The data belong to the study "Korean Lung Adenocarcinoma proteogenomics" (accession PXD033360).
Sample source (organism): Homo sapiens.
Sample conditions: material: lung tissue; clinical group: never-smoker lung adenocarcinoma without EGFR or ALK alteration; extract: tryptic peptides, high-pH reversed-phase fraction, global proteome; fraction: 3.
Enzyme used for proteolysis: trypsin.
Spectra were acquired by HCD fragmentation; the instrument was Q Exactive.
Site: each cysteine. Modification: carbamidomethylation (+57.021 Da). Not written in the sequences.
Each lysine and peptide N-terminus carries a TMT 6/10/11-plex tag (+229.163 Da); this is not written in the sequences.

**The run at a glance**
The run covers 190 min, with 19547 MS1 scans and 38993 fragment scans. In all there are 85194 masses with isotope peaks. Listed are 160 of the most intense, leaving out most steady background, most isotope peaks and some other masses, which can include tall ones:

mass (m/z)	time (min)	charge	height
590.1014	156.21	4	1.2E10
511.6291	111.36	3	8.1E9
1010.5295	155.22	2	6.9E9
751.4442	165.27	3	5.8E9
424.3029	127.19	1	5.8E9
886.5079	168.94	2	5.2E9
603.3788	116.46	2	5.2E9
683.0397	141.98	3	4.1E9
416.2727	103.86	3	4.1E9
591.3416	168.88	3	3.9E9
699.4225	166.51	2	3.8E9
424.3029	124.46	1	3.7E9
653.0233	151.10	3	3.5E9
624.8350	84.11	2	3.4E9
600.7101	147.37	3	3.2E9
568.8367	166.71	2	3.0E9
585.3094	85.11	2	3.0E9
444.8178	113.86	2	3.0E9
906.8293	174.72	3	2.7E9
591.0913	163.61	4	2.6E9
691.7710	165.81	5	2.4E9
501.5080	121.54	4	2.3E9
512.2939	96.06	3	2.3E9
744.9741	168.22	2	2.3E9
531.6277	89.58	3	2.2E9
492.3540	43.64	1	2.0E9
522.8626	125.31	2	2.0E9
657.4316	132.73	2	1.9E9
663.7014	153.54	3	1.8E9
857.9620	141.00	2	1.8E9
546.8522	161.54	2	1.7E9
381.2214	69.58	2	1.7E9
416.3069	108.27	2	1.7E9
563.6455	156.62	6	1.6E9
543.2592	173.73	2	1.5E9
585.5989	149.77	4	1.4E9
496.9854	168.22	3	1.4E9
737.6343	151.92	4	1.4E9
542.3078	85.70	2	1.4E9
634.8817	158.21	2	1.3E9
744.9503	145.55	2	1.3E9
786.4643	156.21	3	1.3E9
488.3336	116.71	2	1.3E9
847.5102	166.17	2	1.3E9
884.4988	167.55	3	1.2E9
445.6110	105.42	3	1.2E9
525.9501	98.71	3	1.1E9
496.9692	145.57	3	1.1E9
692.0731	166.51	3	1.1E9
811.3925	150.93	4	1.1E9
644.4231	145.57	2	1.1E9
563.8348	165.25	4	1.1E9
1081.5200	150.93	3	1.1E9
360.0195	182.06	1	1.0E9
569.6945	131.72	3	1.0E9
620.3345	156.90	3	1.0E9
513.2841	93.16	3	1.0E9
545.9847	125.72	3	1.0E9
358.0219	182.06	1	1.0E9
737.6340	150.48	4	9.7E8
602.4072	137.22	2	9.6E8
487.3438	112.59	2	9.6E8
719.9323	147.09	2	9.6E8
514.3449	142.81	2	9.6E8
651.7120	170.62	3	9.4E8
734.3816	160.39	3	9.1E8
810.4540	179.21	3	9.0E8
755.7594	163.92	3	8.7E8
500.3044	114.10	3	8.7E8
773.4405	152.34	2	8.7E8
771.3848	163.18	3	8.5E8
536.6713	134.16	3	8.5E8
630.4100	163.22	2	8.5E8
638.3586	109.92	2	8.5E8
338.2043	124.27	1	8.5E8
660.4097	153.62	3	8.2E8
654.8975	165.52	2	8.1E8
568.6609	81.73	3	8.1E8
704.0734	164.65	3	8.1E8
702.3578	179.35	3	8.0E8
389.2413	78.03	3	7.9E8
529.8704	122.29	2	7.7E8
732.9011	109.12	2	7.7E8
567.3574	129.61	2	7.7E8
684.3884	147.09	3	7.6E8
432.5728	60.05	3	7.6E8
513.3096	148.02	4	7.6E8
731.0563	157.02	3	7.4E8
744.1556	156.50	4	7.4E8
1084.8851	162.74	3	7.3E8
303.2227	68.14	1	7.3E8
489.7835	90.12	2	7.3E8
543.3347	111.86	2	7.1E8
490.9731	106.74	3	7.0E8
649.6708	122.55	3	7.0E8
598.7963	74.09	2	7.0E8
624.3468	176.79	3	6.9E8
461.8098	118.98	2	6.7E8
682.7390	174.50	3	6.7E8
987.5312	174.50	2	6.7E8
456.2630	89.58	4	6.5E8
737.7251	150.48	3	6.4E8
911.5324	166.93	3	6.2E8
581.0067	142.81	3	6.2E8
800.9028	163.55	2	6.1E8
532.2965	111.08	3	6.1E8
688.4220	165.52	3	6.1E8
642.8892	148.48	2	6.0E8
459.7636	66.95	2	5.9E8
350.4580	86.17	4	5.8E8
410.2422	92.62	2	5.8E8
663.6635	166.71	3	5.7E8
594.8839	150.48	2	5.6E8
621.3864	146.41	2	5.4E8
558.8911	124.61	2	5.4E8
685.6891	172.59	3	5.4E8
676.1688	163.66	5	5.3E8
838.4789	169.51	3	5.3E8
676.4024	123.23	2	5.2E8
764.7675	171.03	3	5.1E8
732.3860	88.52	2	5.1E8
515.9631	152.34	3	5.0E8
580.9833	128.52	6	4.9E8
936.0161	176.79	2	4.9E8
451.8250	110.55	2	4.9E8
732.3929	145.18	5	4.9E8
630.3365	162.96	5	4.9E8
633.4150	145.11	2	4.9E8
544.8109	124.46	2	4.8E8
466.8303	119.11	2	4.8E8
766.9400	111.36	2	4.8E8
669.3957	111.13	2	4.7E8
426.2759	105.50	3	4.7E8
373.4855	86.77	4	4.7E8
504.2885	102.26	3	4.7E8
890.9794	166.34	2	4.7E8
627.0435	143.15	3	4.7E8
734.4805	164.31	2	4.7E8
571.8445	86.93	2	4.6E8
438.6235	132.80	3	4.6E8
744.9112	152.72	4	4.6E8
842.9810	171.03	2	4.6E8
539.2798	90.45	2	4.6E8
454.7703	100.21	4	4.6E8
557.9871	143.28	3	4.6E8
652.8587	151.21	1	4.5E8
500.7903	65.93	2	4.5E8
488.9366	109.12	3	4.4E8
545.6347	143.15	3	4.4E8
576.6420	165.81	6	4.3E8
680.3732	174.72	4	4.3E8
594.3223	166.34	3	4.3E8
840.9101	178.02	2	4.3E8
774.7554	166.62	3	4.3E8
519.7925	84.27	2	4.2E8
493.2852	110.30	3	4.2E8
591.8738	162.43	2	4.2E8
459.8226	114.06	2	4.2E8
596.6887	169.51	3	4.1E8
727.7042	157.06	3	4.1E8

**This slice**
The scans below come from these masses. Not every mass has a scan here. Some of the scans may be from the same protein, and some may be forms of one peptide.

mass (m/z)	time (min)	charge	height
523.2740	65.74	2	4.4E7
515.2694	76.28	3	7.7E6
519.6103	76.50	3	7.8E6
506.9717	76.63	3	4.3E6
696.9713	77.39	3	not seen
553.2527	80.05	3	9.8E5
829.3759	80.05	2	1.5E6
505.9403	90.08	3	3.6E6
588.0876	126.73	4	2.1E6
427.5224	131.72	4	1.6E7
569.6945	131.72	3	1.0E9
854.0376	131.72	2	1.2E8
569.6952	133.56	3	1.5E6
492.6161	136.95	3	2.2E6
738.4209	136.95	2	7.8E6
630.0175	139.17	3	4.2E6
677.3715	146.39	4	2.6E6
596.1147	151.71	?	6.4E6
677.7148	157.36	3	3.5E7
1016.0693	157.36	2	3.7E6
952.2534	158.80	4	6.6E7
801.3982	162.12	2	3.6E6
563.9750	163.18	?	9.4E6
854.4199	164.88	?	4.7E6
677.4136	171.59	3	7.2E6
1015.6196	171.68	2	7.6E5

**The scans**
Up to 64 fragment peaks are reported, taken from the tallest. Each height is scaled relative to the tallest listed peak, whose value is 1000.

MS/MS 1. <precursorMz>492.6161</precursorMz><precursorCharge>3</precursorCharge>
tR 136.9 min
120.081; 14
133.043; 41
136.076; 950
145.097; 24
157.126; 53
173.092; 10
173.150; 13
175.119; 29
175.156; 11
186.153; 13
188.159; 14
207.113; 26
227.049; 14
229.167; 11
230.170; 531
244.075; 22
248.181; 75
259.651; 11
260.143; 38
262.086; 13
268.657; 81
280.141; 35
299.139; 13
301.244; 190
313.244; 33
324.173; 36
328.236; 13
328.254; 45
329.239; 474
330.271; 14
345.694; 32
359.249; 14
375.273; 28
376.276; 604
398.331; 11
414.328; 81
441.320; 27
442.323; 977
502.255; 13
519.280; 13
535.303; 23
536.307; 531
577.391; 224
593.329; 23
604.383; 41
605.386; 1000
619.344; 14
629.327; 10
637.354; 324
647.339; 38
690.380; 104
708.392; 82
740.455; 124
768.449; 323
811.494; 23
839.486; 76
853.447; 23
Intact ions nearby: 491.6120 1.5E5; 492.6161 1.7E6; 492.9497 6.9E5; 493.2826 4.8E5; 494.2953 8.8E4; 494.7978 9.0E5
Annotated peaks:
376.276	y1
536.307	y2
268.657	y2^2+
637.354	y3
708.392	y4
329.239	b1
442.323	b2
605.386	b3
768.449	b4
839.486	b5
359.249	y1-17
519.280	y2-17
260.143	y2-17^2+
619.344	y3-18
690.380	y4-18
345.694	y4-18^2+
853.447	y5-18
301.244	a1
414.328	a2
577.391	a3
740.455	a4
811.494	a5
145.097	internal-AT-28
173.092	internal-AT
244.075	internal-TC-18
262.086	internal-TC
133.043	Imm-C(cam)
136.076	Imm-Y
230.170	whole tag
Best candidate: VLYYATCK, probability 0.99

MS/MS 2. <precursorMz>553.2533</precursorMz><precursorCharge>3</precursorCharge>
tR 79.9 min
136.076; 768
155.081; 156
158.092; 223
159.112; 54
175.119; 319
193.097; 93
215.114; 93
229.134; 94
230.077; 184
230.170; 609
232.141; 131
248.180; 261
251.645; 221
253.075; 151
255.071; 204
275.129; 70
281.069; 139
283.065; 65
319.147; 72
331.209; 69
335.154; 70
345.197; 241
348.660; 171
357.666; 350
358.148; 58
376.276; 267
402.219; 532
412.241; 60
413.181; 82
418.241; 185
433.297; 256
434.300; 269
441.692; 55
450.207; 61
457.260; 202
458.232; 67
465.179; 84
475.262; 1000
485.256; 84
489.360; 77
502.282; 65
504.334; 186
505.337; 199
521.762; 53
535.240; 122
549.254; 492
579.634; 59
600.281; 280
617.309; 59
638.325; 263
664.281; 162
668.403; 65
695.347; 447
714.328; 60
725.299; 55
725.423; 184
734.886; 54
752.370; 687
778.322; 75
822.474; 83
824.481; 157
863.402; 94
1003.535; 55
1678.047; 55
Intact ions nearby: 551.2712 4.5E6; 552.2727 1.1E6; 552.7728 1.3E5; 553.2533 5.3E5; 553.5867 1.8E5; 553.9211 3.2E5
Annotated peaks:
175.119	y1
232.141	y2
331.209	y3
418.241	y4
475.262	y5
638.325	y6
695.347	y7
752.370	y8
345.197	b1
402.219	b2
549.254	b3
664.281	b4
778.322	b5
158.092	y1-17
215.114	y2-17
458.232	y5-17
863.402	y9-17
485.256	b3-64
600.281	b4-64
714.328	b5-64
230.077	internal-DN
136.076	Imm-Y
230.170	whole tag
Best candidate: DGM(+15.99)DNQGGYGSVGR, probability 0.99

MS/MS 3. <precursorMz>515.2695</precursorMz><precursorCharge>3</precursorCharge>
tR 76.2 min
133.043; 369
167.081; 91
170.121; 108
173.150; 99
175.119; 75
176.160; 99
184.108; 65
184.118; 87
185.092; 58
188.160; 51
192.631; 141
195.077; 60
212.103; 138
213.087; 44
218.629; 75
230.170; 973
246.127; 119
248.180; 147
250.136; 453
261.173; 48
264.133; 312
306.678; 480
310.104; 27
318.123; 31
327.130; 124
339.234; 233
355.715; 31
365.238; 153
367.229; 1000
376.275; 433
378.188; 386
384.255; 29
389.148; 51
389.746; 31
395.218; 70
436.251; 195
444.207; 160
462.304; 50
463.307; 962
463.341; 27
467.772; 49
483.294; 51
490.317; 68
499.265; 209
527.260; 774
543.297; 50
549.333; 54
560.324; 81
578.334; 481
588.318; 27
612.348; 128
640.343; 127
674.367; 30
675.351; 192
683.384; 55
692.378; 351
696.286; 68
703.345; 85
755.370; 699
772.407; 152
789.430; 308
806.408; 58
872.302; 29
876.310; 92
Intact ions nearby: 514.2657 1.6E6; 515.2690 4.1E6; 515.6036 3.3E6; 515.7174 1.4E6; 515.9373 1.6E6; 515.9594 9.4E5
Annotated peaks:
376.275	y1
463.307	y2
578.334	y3
692.378	y4
789.430	y5
395.218	y5^2+
367.229	b1
184.118	b1^2+
527.260	b2
264.133	b2^2+
640.343	b3
755.370	b4
378.188	b4^2+
560.324	y3-18
674.367	y4-18
675.351	y4-17
772.407	y5-17
339.234	a1
499.265	a2
612.348	a3
184.108	internal-PN-28
185.092	internal-DP-28
212.103	internal-PN
213.087	internal-DP
327.130	internal-DPN
389.148	internal-CID
133.043	Imm-C(cam)
230.170	whole tag
Best candidate: HCIDPNDSK, probability 0.99

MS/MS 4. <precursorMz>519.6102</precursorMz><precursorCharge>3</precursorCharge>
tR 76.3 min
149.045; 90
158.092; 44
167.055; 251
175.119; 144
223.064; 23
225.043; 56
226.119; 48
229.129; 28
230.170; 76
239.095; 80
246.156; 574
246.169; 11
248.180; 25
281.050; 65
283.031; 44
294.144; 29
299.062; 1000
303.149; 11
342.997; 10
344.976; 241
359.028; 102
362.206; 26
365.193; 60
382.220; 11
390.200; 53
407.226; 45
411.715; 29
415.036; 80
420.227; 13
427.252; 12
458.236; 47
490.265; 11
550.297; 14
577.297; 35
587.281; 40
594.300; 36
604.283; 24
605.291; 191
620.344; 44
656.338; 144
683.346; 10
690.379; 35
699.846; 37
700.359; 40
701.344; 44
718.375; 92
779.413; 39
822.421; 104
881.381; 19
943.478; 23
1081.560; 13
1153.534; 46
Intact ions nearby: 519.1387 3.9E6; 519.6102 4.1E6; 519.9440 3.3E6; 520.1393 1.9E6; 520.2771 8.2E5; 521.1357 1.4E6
Annotated peaks:
175.119	y1
246.156	y2
458.236	y4
420.227	y7^2+
390.200	b1
605.291	b3
718.375	b4
943.478	b6
550.297	b7^2+
656.338	b9^2+
158.092	y1-17
229.129	y2-17
822.421	y7-17
411.715	y7-17^2+
587.281	b3-18
700.359	b4-18
701.344	b4-17
683.346	b10-17^2+
362.206	a1
490.265	a2
577.297	a3
690.379	a4
382.220	internal-PQR
594.300	internal-PQRPN(+0.98)
230.170	whole tag
Best candidate: CQSLPQRPN(+0.98)AR, probability 0.99

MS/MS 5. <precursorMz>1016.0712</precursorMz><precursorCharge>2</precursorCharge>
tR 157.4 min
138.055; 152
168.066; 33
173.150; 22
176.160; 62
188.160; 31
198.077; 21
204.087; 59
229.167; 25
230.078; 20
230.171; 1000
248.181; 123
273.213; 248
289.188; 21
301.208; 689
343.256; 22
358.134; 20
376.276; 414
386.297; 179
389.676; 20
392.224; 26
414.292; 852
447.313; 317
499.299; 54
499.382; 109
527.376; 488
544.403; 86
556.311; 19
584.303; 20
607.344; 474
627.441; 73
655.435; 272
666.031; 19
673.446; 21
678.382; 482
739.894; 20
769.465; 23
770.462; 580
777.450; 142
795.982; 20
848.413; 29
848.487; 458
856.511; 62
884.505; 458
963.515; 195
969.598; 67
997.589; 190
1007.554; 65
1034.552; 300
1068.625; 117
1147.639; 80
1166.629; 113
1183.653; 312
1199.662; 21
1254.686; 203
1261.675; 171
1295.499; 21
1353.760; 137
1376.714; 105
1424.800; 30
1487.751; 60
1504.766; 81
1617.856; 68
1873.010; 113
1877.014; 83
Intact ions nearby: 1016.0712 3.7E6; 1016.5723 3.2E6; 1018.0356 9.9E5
Annotated peaks:
376.276	y1
447.313	y2
607.344	y3
678.382	y4
777.450	y5
848.487	y6
963.515	y7
1034.552	y8
1147.639	y9
1261.675	y10
1376.714	y11
1504.766	y12
1617.856	y13
301.208	b1
414.292	b2
527.376	b3
655.435	b4
770.462	b5
884.505	b6
997.589	b7
1068.625	b8
1183.653	b9
1254.686	b10
1353.760	b11
1424.800	b12
1487.751	y12-17
1166.629	b9-17
273.213	a1
386.297	a2
499.382	a3
627.441	a4
856.511	a6
969.598	a7
1007.554	prec-17^2+
230.078	internal-DN
358.134	internal-QDN
230.171	whole tag
Best candidate: ALLQDNIADAVACAK, probability 0.99

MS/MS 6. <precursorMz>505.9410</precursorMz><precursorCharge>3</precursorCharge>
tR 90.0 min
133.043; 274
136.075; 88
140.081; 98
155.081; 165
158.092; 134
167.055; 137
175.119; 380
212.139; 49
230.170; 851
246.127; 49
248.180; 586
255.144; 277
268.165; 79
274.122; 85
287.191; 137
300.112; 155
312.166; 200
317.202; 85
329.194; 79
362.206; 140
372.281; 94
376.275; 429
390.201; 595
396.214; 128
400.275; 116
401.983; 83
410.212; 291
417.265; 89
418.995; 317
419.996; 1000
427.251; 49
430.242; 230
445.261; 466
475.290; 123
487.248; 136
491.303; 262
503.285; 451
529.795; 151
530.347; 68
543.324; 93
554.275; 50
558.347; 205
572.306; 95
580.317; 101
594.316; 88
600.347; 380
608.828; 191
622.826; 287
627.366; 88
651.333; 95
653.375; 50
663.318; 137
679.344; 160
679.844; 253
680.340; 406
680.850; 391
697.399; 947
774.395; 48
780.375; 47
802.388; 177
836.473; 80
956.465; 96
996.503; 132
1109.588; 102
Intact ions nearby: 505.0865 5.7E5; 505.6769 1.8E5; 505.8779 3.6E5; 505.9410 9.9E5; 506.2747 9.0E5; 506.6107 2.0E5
Annotated peaks:
175.119	y1
329.194	y3
430.242	y4
543.324	y5
600.347	y6
697.399	y7
427.251	y8^2+
390.201	b1
503.285	b2
663.318	b3
410.212	b4^2+
487.248	b6^2+
594.316	b8^2+
622.826	b9^2+
158.092	y1-17
255.144	y2-17
312.166	y3-17
836.473	y8-17
996.503	y9-17
1109.588	y10-17
802.388	b4-17
956.465	b6-17
362.206	a1
475.290	a2
155.081	internal-PG
246.127	internal-LC-28
268.165	internal-PGL
274.122	internal-LC
133.043	Imm-C(cam)
230.170	whole tag
Best candidate: CLCRPGLTGPR, probability 0.99

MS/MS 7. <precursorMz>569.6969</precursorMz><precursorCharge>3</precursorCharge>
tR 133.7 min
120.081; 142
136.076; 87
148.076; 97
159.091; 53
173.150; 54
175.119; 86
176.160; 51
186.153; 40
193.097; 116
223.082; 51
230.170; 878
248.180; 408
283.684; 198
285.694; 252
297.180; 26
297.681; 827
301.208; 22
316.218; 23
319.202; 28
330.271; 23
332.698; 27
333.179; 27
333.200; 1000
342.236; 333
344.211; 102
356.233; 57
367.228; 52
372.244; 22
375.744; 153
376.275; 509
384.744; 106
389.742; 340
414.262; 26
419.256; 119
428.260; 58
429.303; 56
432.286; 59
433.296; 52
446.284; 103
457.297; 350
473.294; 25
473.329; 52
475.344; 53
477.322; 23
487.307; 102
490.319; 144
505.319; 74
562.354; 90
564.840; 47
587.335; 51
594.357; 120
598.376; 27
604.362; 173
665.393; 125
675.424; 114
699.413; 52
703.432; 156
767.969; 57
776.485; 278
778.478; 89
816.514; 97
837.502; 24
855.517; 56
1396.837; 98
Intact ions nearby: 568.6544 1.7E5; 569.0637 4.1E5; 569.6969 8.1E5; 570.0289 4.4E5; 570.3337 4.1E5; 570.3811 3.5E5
Annotated peaks:
376.275	y1
490.319	y2
604.362	y3
703.432	y4
816.514	y5
344.211	b1
457.297	b2
594.357	b3
297.681	b3^2+
665.393	b4
333.200	b4^2+
778.478	b5
389.742	b5^2+
446.284	b6^2+
473.294	y2-17
587.335	y3-17
316.218	a1
429.303	a2
230.170	whole tag
Best candidate: NLHALILVNNK, probability 0.99

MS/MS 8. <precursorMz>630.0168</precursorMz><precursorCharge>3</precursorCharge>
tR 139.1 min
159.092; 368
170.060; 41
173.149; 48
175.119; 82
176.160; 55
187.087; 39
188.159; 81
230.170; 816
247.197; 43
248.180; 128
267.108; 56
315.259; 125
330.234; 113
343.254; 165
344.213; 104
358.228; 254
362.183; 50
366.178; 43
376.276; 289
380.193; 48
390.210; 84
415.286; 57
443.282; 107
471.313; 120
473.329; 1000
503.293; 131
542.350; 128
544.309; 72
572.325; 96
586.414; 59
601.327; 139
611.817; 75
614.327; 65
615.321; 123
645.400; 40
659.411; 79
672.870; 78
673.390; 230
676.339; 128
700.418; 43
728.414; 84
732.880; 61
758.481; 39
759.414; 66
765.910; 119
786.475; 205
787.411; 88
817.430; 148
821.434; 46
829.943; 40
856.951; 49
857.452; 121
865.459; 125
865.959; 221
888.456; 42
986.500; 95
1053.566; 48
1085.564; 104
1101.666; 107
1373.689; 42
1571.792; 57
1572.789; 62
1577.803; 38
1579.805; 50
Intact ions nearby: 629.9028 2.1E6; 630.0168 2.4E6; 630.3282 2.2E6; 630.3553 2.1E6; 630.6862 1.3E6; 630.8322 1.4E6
Annotated peaks:
376.276	y1
473.329	y2
659.411	y3
672.870	y9^2+
765.910	y10^2+
358.228	b1
544.309	b2
601.327	b3
787.411	b4
888.456	b5
615.321	b8^2+
330.234	a1
759.414	a4
159.092	Imm-W
230.170	whole tag
Best candidate: QWGWTQGRWPK, probability 0.99
Apparently also in the isolation window: IQAMIPK [z=2] - b2 471.313, b3 542.350, y3 586.414, b4 673.390, b5 786.475

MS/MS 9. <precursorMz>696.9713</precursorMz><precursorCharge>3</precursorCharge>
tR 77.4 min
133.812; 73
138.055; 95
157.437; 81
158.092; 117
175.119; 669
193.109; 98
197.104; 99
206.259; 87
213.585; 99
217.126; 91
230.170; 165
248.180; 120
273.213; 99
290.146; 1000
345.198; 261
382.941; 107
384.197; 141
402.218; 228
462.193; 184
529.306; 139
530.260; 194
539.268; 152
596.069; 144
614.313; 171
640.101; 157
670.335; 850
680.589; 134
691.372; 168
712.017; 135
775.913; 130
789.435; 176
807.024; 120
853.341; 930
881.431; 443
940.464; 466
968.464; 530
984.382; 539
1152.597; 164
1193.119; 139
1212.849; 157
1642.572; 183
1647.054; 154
Annotated peaks:
175.119	y1
290.146	y2
462.193	y4
853.341	y8
984.382	y9
345.198	b1
402.218	b2
670.335	b6
881.431	b9
968.464	b10
158.092	y1-17
940.464	a10
230.170	whole tag
Best candidate: DGPGGGPGGSHMGGNYGDDR, probability 0.99

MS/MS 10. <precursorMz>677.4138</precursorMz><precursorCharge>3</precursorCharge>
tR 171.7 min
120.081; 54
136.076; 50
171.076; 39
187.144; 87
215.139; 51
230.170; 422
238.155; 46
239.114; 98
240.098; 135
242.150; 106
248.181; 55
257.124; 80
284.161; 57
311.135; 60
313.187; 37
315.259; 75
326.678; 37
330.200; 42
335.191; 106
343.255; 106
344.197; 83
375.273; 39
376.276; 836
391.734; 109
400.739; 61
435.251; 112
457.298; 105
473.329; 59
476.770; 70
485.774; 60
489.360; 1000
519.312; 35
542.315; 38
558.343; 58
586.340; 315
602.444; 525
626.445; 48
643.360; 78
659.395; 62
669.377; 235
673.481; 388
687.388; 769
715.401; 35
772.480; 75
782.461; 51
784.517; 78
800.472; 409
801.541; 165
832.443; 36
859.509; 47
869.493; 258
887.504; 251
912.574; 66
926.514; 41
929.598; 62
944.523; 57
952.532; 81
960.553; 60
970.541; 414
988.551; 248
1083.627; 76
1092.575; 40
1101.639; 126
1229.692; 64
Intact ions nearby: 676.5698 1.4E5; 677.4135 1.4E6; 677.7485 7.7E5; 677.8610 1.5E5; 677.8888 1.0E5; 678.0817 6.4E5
Annotated peaks:
376.276	y1
489.360	y2
602.444	y3
673.481	y4
801.541	y5
929.598	y6
343.255	b1
457.298	b2
586.340	b3
687.388	b4
800.472	b5
887.504	b6
988.551	b7
1101.639	b8
1229.692	b9
784.517	y5-17
912.574	y6-17
669.377	b4-18
782.461	b5-18
869.493	b6-18
970.541	b7-18
1083.627	b8-18
315.259	a1
558.343	a3
659.395	a4
772.480	a5
859.509	a6
960.553	a7
187.144	internal-TI-28
215.139	internal-TI
242.150	internal-LQ
257.124	internal-QQ
313.187	internal-QAI
230.170	whole tag
Best candidate: LNETISTLQQAILK, probability 0.99

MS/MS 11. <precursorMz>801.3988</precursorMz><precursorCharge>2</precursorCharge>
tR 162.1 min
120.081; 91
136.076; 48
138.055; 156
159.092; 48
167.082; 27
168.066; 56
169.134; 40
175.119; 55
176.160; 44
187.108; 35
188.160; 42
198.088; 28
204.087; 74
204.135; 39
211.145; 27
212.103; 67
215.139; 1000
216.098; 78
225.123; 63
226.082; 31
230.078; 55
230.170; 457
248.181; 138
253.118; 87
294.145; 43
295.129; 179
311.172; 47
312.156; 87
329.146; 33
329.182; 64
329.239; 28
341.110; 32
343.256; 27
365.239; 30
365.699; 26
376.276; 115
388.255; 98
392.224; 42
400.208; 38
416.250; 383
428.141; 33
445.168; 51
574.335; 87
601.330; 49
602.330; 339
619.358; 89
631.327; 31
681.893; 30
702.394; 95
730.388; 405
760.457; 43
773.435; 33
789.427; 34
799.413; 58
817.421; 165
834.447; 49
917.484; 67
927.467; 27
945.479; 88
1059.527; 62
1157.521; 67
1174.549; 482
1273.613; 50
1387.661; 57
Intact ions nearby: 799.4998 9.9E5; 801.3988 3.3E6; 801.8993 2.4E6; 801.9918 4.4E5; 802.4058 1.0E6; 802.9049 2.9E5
Annotated peaks:
215.139	y2
329.182	y3
416.250	b1
602.330	b2
730.388	b3
817.421	b4
945.479	b5
1059.527	b6
1174.549	b7
1273.613	b8
1387.661	b9
311.172	y3-18
312.156	y3-17
799.413	b4-18
927.467	b5-18
1157.521	b7-17
388.255	a1
574.335	a2
702.394	a3
789.427	a4
917.484	a5
198.088	internal-QS-18
212.103	internal-NP
216.098	internal-QS
230.078	internal-ND
329.146	internal-NDV
445.168	internal-SQND
159.092	Imm-W
230.170	whole tag
Best candidate: WWQSQNDVNPV, probability 0.99

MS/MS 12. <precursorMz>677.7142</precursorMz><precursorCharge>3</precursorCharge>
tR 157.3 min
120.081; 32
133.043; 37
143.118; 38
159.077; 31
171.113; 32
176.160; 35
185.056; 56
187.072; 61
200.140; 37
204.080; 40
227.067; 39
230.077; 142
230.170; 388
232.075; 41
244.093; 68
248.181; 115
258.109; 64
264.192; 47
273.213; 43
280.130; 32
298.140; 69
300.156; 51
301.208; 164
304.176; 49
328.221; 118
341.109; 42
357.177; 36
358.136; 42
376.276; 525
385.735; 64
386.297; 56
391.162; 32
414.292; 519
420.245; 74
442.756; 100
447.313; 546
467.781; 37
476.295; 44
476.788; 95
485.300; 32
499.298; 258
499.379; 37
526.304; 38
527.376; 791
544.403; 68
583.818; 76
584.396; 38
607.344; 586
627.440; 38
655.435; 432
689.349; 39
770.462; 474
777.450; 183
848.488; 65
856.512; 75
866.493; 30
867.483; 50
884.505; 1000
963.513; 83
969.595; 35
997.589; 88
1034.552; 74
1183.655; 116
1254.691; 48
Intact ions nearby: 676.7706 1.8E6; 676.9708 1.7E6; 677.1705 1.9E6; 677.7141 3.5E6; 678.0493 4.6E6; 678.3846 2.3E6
The same neutral mass as scan 5, at another charge and at about the same time. Recurring here: scan 5's b10, y1, y2, y3, y5, y6, y7 and y8.
Annotated peaks:
376.276	y1
447.313	y2
607.344	y3
304.176	y3^2+
777.450	y5
848.488	y6
963.513	y7
1034.552	y8
301.208	b1
414.292	b2
527.376	b3
655.435	b4
770.462	b5
884.505	b6
997.589	b7
1183.655	b9
1254.691	b10
866.493	b6-18
867.483	b6-17
273.213	a1
386.297	a2
499.379	a3
627.440	a4
856.512	a6
969.595	a7
143.118	internal-AV-28
159.077	internal-AD-28
171.113	internal-AV
187.072	internal-AD
204.080	internal-AC-28
230.077	internal-DN
232.075	internal-AC
244.093	internal-QD
258.109	internal-ADA
300.156	internal-IAD
357.177	internal-LQD
358.136	internal-QDN
133.043	Imm-C(cam)
230.170	whole tag
Best candidate: ALLQDNIADAVACAK, probability 0.99

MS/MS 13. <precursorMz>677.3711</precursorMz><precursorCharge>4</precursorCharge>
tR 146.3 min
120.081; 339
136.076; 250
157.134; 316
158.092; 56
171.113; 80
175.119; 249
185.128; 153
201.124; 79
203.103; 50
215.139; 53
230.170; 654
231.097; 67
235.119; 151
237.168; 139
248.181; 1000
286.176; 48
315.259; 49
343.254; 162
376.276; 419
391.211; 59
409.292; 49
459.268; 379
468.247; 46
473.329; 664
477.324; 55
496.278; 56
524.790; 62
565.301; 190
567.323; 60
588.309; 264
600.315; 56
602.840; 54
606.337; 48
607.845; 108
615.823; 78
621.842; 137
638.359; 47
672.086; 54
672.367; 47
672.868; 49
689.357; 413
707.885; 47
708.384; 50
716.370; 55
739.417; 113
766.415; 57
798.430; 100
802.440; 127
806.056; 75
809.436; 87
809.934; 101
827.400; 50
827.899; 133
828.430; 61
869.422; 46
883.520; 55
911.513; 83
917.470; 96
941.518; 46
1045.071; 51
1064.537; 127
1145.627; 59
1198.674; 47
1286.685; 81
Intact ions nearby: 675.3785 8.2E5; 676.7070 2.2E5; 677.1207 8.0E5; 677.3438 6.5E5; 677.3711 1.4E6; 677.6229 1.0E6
Annotated peaks:
175.119	y1
459.268	y4
588.309	y5
689.357	y6
802.440	y7
917.470	y8
1064.537	y9
707.885	b12^2+
158.092	y1-17
606.337	b10-18^2+
672.367	prec-18^4+
120.081	Imm-F
230.170	whole tag
708.384	b12^2+ isotope
Best candidate: AITPPHPASQANIIFDITEGNLR via the M+2 peak, probability 0.85

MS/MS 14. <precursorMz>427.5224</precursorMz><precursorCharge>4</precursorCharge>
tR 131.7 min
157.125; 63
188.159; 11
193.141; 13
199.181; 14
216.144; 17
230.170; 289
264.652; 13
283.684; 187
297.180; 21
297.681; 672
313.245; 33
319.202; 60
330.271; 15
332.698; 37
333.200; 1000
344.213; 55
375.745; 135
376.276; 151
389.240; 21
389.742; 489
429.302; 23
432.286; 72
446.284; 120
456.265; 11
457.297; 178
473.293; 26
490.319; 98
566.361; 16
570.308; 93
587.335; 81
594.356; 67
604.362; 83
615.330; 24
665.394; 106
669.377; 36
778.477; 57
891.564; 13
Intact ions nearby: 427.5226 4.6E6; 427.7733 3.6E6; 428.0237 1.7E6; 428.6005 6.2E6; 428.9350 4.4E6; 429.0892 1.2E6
The same neutral mass as scan 7, in a different charge state, but 2 min earlier. Recurring here: scan 7's b4, b4^2+, b5, b5^2+, b6^2+, y1, y2 and y3.
Annotated peaks:
376.276	y1
490.319	y2
604.362	y3
344.213	b1
457.297	b2
594.356	b3
297.681	b3^2+
665.394	b4
333.200	b4^2+
778.477	b5
389.742	b5^2+
891.564	b6
446.284	b6^2+
473.293	y2-17
587.335	y3-17
429.302	a2
566.361	a3
230.170	whole tag
Best candidate: NLHALILVNNK, probability 0.99

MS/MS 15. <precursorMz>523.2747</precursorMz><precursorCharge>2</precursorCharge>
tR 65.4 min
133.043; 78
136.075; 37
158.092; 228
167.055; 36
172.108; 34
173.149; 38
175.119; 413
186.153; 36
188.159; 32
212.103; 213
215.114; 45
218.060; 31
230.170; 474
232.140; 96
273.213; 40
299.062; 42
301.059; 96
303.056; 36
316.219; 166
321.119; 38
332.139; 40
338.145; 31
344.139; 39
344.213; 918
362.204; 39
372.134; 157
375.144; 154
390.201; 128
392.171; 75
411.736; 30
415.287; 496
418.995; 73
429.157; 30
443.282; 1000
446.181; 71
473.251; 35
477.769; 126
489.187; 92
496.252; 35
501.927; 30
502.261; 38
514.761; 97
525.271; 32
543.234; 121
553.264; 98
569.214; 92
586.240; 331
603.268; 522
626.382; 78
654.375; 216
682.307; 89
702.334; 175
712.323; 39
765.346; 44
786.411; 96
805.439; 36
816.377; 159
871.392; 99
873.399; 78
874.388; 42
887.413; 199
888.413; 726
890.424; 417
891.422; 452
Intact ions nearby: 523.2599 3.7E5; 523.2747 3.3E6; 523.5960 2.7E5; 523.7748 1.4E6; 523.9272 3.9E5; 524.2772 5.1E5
Annotated peaks:
175.119	y1
232.140	y2
392.171	y3
603.268	y5
702.334	y6
344.213	b1
443.282	b2
654.375	b4
158.092	y1-17
215.114	y2-17
375.144	y3-17
489.187	y4-17
586.240	y5-17
316.219	a1
415.287	a2
626.382	a4
514.761	prec-17^2+
212.103	internal-PN
218.060	internal-CG
372.134	internal-PNC
429.157	internal-PNCG
133.043	Imm-C(cam)
230.170	whole tag
Best candidate: NVPNCGR, probability 0.95

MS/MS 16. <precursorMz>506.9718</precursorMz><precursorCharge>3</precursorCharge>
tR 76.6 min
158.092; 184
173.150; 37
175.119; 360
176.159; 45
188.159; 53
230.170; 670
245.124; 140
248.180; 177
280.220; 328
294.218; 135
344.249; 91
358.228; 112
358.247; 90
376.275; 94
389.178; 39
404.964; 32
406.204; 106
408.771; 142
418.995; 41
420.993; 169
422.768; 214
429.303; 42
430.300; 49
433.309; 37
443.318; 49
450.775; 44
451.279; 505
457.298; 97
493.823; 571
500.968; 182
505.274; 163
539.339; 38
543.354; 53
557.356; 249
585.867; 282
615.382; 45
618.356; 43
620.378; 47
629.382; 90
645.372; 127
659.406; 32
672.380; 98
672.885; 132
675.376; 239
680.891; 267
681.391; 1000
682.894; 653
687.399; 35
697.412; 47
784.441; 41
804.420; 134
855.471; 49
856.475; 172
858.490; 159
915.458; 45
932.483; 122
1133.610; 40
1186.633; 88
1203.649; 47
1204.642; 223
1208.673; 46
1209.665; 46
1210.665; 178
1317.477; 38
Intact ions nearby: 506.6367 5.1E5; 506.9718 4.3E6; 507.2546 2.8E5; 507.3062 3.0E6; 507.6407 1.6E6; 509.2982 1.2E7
Annotated peaks:
175.119	y1
406.204	y4
505.274	y5
618.356	y6
675.376	y7
804.420	y8
932.483	y9
294.218	b1^2+
358.247	b2^2+
422.768	b3^2+
451.279	b4^2+
557.356	b6^2+
585.867	b7^2+
629.382	b8^2+
158.092	y1-17
245.124	y2-17
389.178	y4-17
915.458	y9-17
620.378	b8-18^2+
500.968	prec-18^3+
230.170	whole tag
Best candidate: KQEGIVGSSR, probability 0.99

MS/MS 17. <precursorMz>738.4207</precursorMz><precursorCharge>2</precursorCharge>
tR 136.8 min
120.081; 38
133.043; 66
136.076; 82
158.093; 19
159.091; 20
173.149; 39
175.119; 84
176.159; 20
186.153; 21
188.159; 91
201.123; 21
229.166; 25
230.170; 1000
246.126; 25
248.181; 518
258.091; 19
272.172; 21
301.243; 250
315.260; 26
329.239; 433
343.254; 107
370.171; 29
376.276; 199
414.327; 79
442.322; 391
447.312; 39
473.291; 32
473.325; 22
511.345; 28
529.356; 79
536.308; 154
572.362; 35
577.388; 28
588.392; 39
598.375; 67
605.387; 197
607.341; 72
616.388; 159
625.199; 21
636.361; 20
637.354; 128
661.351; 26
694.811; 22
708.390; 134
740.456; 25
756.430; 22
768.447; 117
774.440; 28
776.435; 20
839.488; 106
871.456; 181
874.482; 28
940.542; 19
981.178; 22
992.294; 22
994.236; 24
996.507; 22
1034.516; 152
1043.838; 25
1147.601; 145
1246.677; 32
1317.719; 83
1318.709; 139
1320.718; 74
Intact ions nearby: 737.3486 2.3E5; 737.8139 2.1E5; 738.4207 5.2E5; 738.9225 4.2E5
The same neutral mass as scan 1, at another charge and at about the same time. The peaks in common include scan 1's b2, b3, b4, b5, y1, y2, y3 and y4.
Annotated peaks:
376.276	y1
536.308	y2
637.354	y3
708.390	y4
871.456	y5
1034.516	y6
1147.601	y7
329.239	b1
442.322	b2
605.387	b3
768.447	b4
839.488	b5
940.542	b6
301.243	a1
414.327	a2
577.388	a3
740.456	a4
133.043	Imm-C(cam)
136.076	Imm-Y
230.170	whole tag
Best candidate: VLYYATCK, probability 0.99

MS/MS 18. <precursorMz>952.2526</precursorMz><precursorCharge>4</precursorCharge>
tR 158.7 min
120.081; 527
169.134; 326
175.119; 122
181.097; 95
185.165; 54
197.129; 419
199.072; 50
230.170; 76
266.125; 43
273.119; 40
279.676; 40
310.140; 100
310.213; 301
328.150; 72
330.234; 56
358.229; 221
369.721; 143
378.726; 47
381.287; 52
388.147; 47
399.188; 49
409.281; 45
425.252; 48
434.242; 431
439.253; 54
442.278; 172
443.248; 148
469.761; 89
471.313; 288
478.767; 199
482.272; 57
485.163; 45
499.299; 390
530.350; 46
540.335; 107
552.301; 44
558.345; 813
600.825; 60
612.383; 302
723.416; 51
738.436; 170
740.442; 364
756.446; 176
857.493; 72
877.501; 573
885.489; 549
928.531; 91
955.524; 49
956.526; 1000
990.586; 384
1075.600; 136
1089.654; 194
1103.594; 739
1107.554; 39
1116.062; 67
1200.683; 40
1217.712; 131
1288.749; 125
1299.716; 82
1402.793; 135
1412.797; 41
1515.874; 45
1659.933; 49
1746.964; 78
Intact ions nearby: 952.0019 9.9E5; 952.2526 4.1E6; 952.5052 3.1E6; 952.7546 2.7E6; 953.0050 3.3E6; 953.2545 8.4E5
Annotated peaks:
175.119	y1
442.278	y4
499.299	y5
612.383	y6
740.442	y7
877.501	y8
439.253	y8^2+
990.586	y9
1089.654	y10
1217.712	y11
1288.749	y12
1402.793	y13
1515.874	y14
1659.933	y16
1746.964	y17
358.229	b1
471.313	b2
558.345	b3
756.446	b5
885.489	b6
956.526	b7
1103.594	b8
1299.716	b10
1412.797	b11
425.252	y4-17
482.272	y5-17
723.416	y7-17
1200.683	y11-17
540.335	b3-18
738.436	b5-18
330.234	a1
530.350	a3
857.493	a6
928.531	a7
1075.600	a8
169.134	internal-PV-28
197.129	internal-PV
266.125	internal-HQ
310.140	internal-PTE-18
310.213	internal-PVL
328.150	internal-PTE
399.188	internal-PTEA
409.281	internal-PVLV
120.081	Imm-F
230.170	whole tag
Best candidate: QLSPTEAFPVLVGDM(+15.99)DNSGSLNAQVIHQLGPGLR, probability 0.99

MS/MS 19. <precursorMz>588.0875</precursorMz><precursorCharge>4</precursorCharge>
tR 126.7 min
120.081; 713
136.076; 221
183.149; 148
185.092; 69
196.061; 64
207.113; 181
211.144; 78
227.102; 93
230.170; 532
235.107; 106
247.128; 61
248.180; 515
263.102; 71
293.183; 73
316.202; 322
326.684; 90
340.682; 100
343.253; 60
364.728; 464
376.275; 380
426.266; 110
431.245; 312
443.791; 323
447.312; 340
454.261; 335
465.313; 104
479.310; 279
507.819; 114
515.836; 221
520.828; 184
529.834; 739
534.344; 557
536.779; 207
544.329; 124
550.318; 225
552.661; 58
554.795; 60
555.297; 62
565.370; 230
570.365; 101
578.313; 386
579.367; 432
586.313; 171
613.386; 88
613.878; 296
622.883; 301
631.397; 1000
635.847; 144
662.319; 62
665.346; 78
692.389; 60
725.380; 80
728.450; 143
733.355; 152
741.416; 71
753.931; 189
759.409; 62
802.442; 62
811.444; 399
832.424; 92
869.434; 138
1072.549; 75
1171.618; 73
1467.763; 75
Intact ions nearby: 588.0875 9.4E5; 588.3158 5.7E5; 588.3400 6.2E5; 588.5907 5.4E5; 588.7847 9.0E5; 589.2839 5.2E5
Annotated peaks:
376.275	y1
447.312	y2
534.344	y3
631.397	y4
316.202	y4^2+
728.450	y5
364.728	y5^2+
343.253	b1
443.791	b4^2+
479.310	b5^2+
529.834	b6^2+
579.367	b7^2+
622.883	b8^2+
753.931	b10^2+
811.444	b11^2+
613.386	y4-18
520.828	b6-18^2+
570.365	b7-18^2+
613.878	b8-18^2+
802.442	b11-18^2+
185.092	internal-PS
207.113	internal-SF-28
235.107	internal-SF
263.102	internal-FD
544.329	internal-KGE
120.081	Imm-F
230.170	whole tag
Best candidate: LKGEATVSFDDPPSAK, probability 0.99

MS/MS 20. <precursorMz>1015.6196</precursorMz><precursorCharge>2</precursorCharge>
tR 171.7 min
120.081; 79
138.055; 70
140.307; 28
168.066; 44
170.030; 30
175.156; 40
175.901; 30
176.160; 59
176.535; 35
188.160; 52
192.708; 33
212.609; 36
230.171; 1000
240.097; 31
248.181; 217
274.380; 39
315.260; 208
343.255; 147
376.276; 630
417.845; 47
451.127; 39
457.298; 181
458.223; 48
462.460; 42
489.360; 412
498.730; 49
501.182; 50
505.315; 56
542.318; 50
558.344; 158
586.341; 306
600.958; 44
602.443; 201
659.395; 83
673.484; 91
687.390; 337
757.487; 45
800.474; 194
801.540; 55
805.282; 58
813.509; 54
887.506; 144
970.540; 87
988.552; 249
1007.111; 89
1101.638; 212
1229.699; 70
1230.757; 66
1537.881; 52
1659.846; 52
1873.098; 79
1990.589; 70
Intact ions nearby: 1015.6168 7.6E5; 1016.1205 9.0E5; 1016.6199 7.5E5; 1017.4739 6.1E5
Same neutral mass as scan 10, at another charge and at about the same time. Recurring here: that scan's b7, b8, b9, y1, y2, y3, y4 and y5.
Annotated peaks:
376.276	y1
489.360	y2
602.443	y3
673.484	y4
801.540	y5
1230.757	y9
343.255	b1
457.298	b2
586.341	b3
687.390	b4
800.474	b5
887.506	b6
988.552	b7
1101.638	b8
1229.699	b9
970.540	b7-18
315.260	a1
558.344	a3
659.395	a4
1007.111	prec-17^2+
458.223	internal-NETI
230.171	whole tag
Best candidate: LNETISTLQQAILK, probability 0.99

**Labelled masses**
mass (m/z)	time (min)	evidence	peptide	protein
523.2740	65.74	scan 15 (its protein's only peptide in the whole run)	NVPNCGR	FBLN1 (rests on one peptide)
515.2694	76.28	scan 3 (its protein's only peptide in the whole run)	HCIDPNDSK	PTGES3 (rests on one peptide)
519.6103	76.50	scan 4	CQSLPQRPN(+0.98)AR	LAMB3
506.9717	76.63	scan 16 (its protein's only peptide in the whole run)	KQEGIVGSSR	CLCN3 (rests on one peptide)
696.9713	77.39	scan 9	DGPGGGPGGSHMGGNYGDDR	FUS
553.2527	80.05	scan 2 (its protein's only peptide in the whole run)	DGM(+15.99)DNQGGYGSVGR	HNRNPH3 (rests on one peptide)
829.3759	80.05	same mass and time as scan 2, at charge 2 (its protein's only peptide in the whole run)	DGM(+15.99)DNQGGYGSVGR	HNRNPH3 (rests on one peptide)
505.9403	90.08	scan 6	CLCRPGLTGPR	LAMB3
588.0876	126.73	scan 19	LKGEATVSFDDPPSAK	FUS
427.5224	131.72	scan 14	NLHALILVNNK	DCN
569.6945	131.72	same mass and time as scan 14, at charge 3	NLHALILVNNK	DCN
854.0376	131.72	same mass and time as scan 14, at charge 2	NLHALILVNNK	DCN
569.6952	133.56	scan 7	NLHALILVNNK	DCN
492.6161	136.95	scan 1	VLYYATCK	LAMB3
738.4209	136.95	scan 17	VLYYATCK	LAMB3
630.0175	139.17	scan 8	QWGWTQGRWPK	RPL17
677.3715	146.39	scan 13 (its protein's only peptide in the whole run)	AITPPHPASQANIIFDITEGNLR via the M+2 peak	FBLN1 (rests on one peptide)
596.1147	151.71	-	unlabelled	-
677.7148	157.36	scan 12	ALLQDNIADAVACAK	LYZ
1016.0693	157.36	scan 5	ALLQDNIADAVACAK	LYZ
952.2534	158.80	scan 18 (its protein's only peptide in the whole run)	QLSPTEAFPVLVGDM(+15.99)DNSGSLNAQVIHQLGPGLR	TOMM40 (rests on one peptide)
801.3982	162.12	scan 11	WWQSQNDVNPV	LAMB3
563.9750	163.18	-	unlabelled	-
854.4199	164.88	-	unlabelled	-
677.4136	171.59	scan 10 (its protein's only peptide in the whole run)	LNETISTLQQAILK	CAMSAP1 (rests on one peptide)
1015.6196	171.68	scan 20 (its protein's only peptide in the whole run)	LNETISTLQQAILK	CAMSAP1 (rests on one peptide)

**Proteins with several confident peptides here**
- Scans 1, 4, 6, 11 and 17: 4 peptides of Laminin subunit beta-3 (LAMB3, Q13751). These scans cover residues 94-104, 173-183, 553-563 and 1165-1172 of its 1172 residues.
- Scans 9 and 19: 2 peptides of RNA-binding protein FUS (FUS, P35637). These scans cover residues 333-348 and 453-472 of its 526 residues.
- Scans 13 and 15: 2 peptides of Fibulin-1 (FBLN1, P23142). These scans cover residues 337-343 and 620-642 of its 703 residues.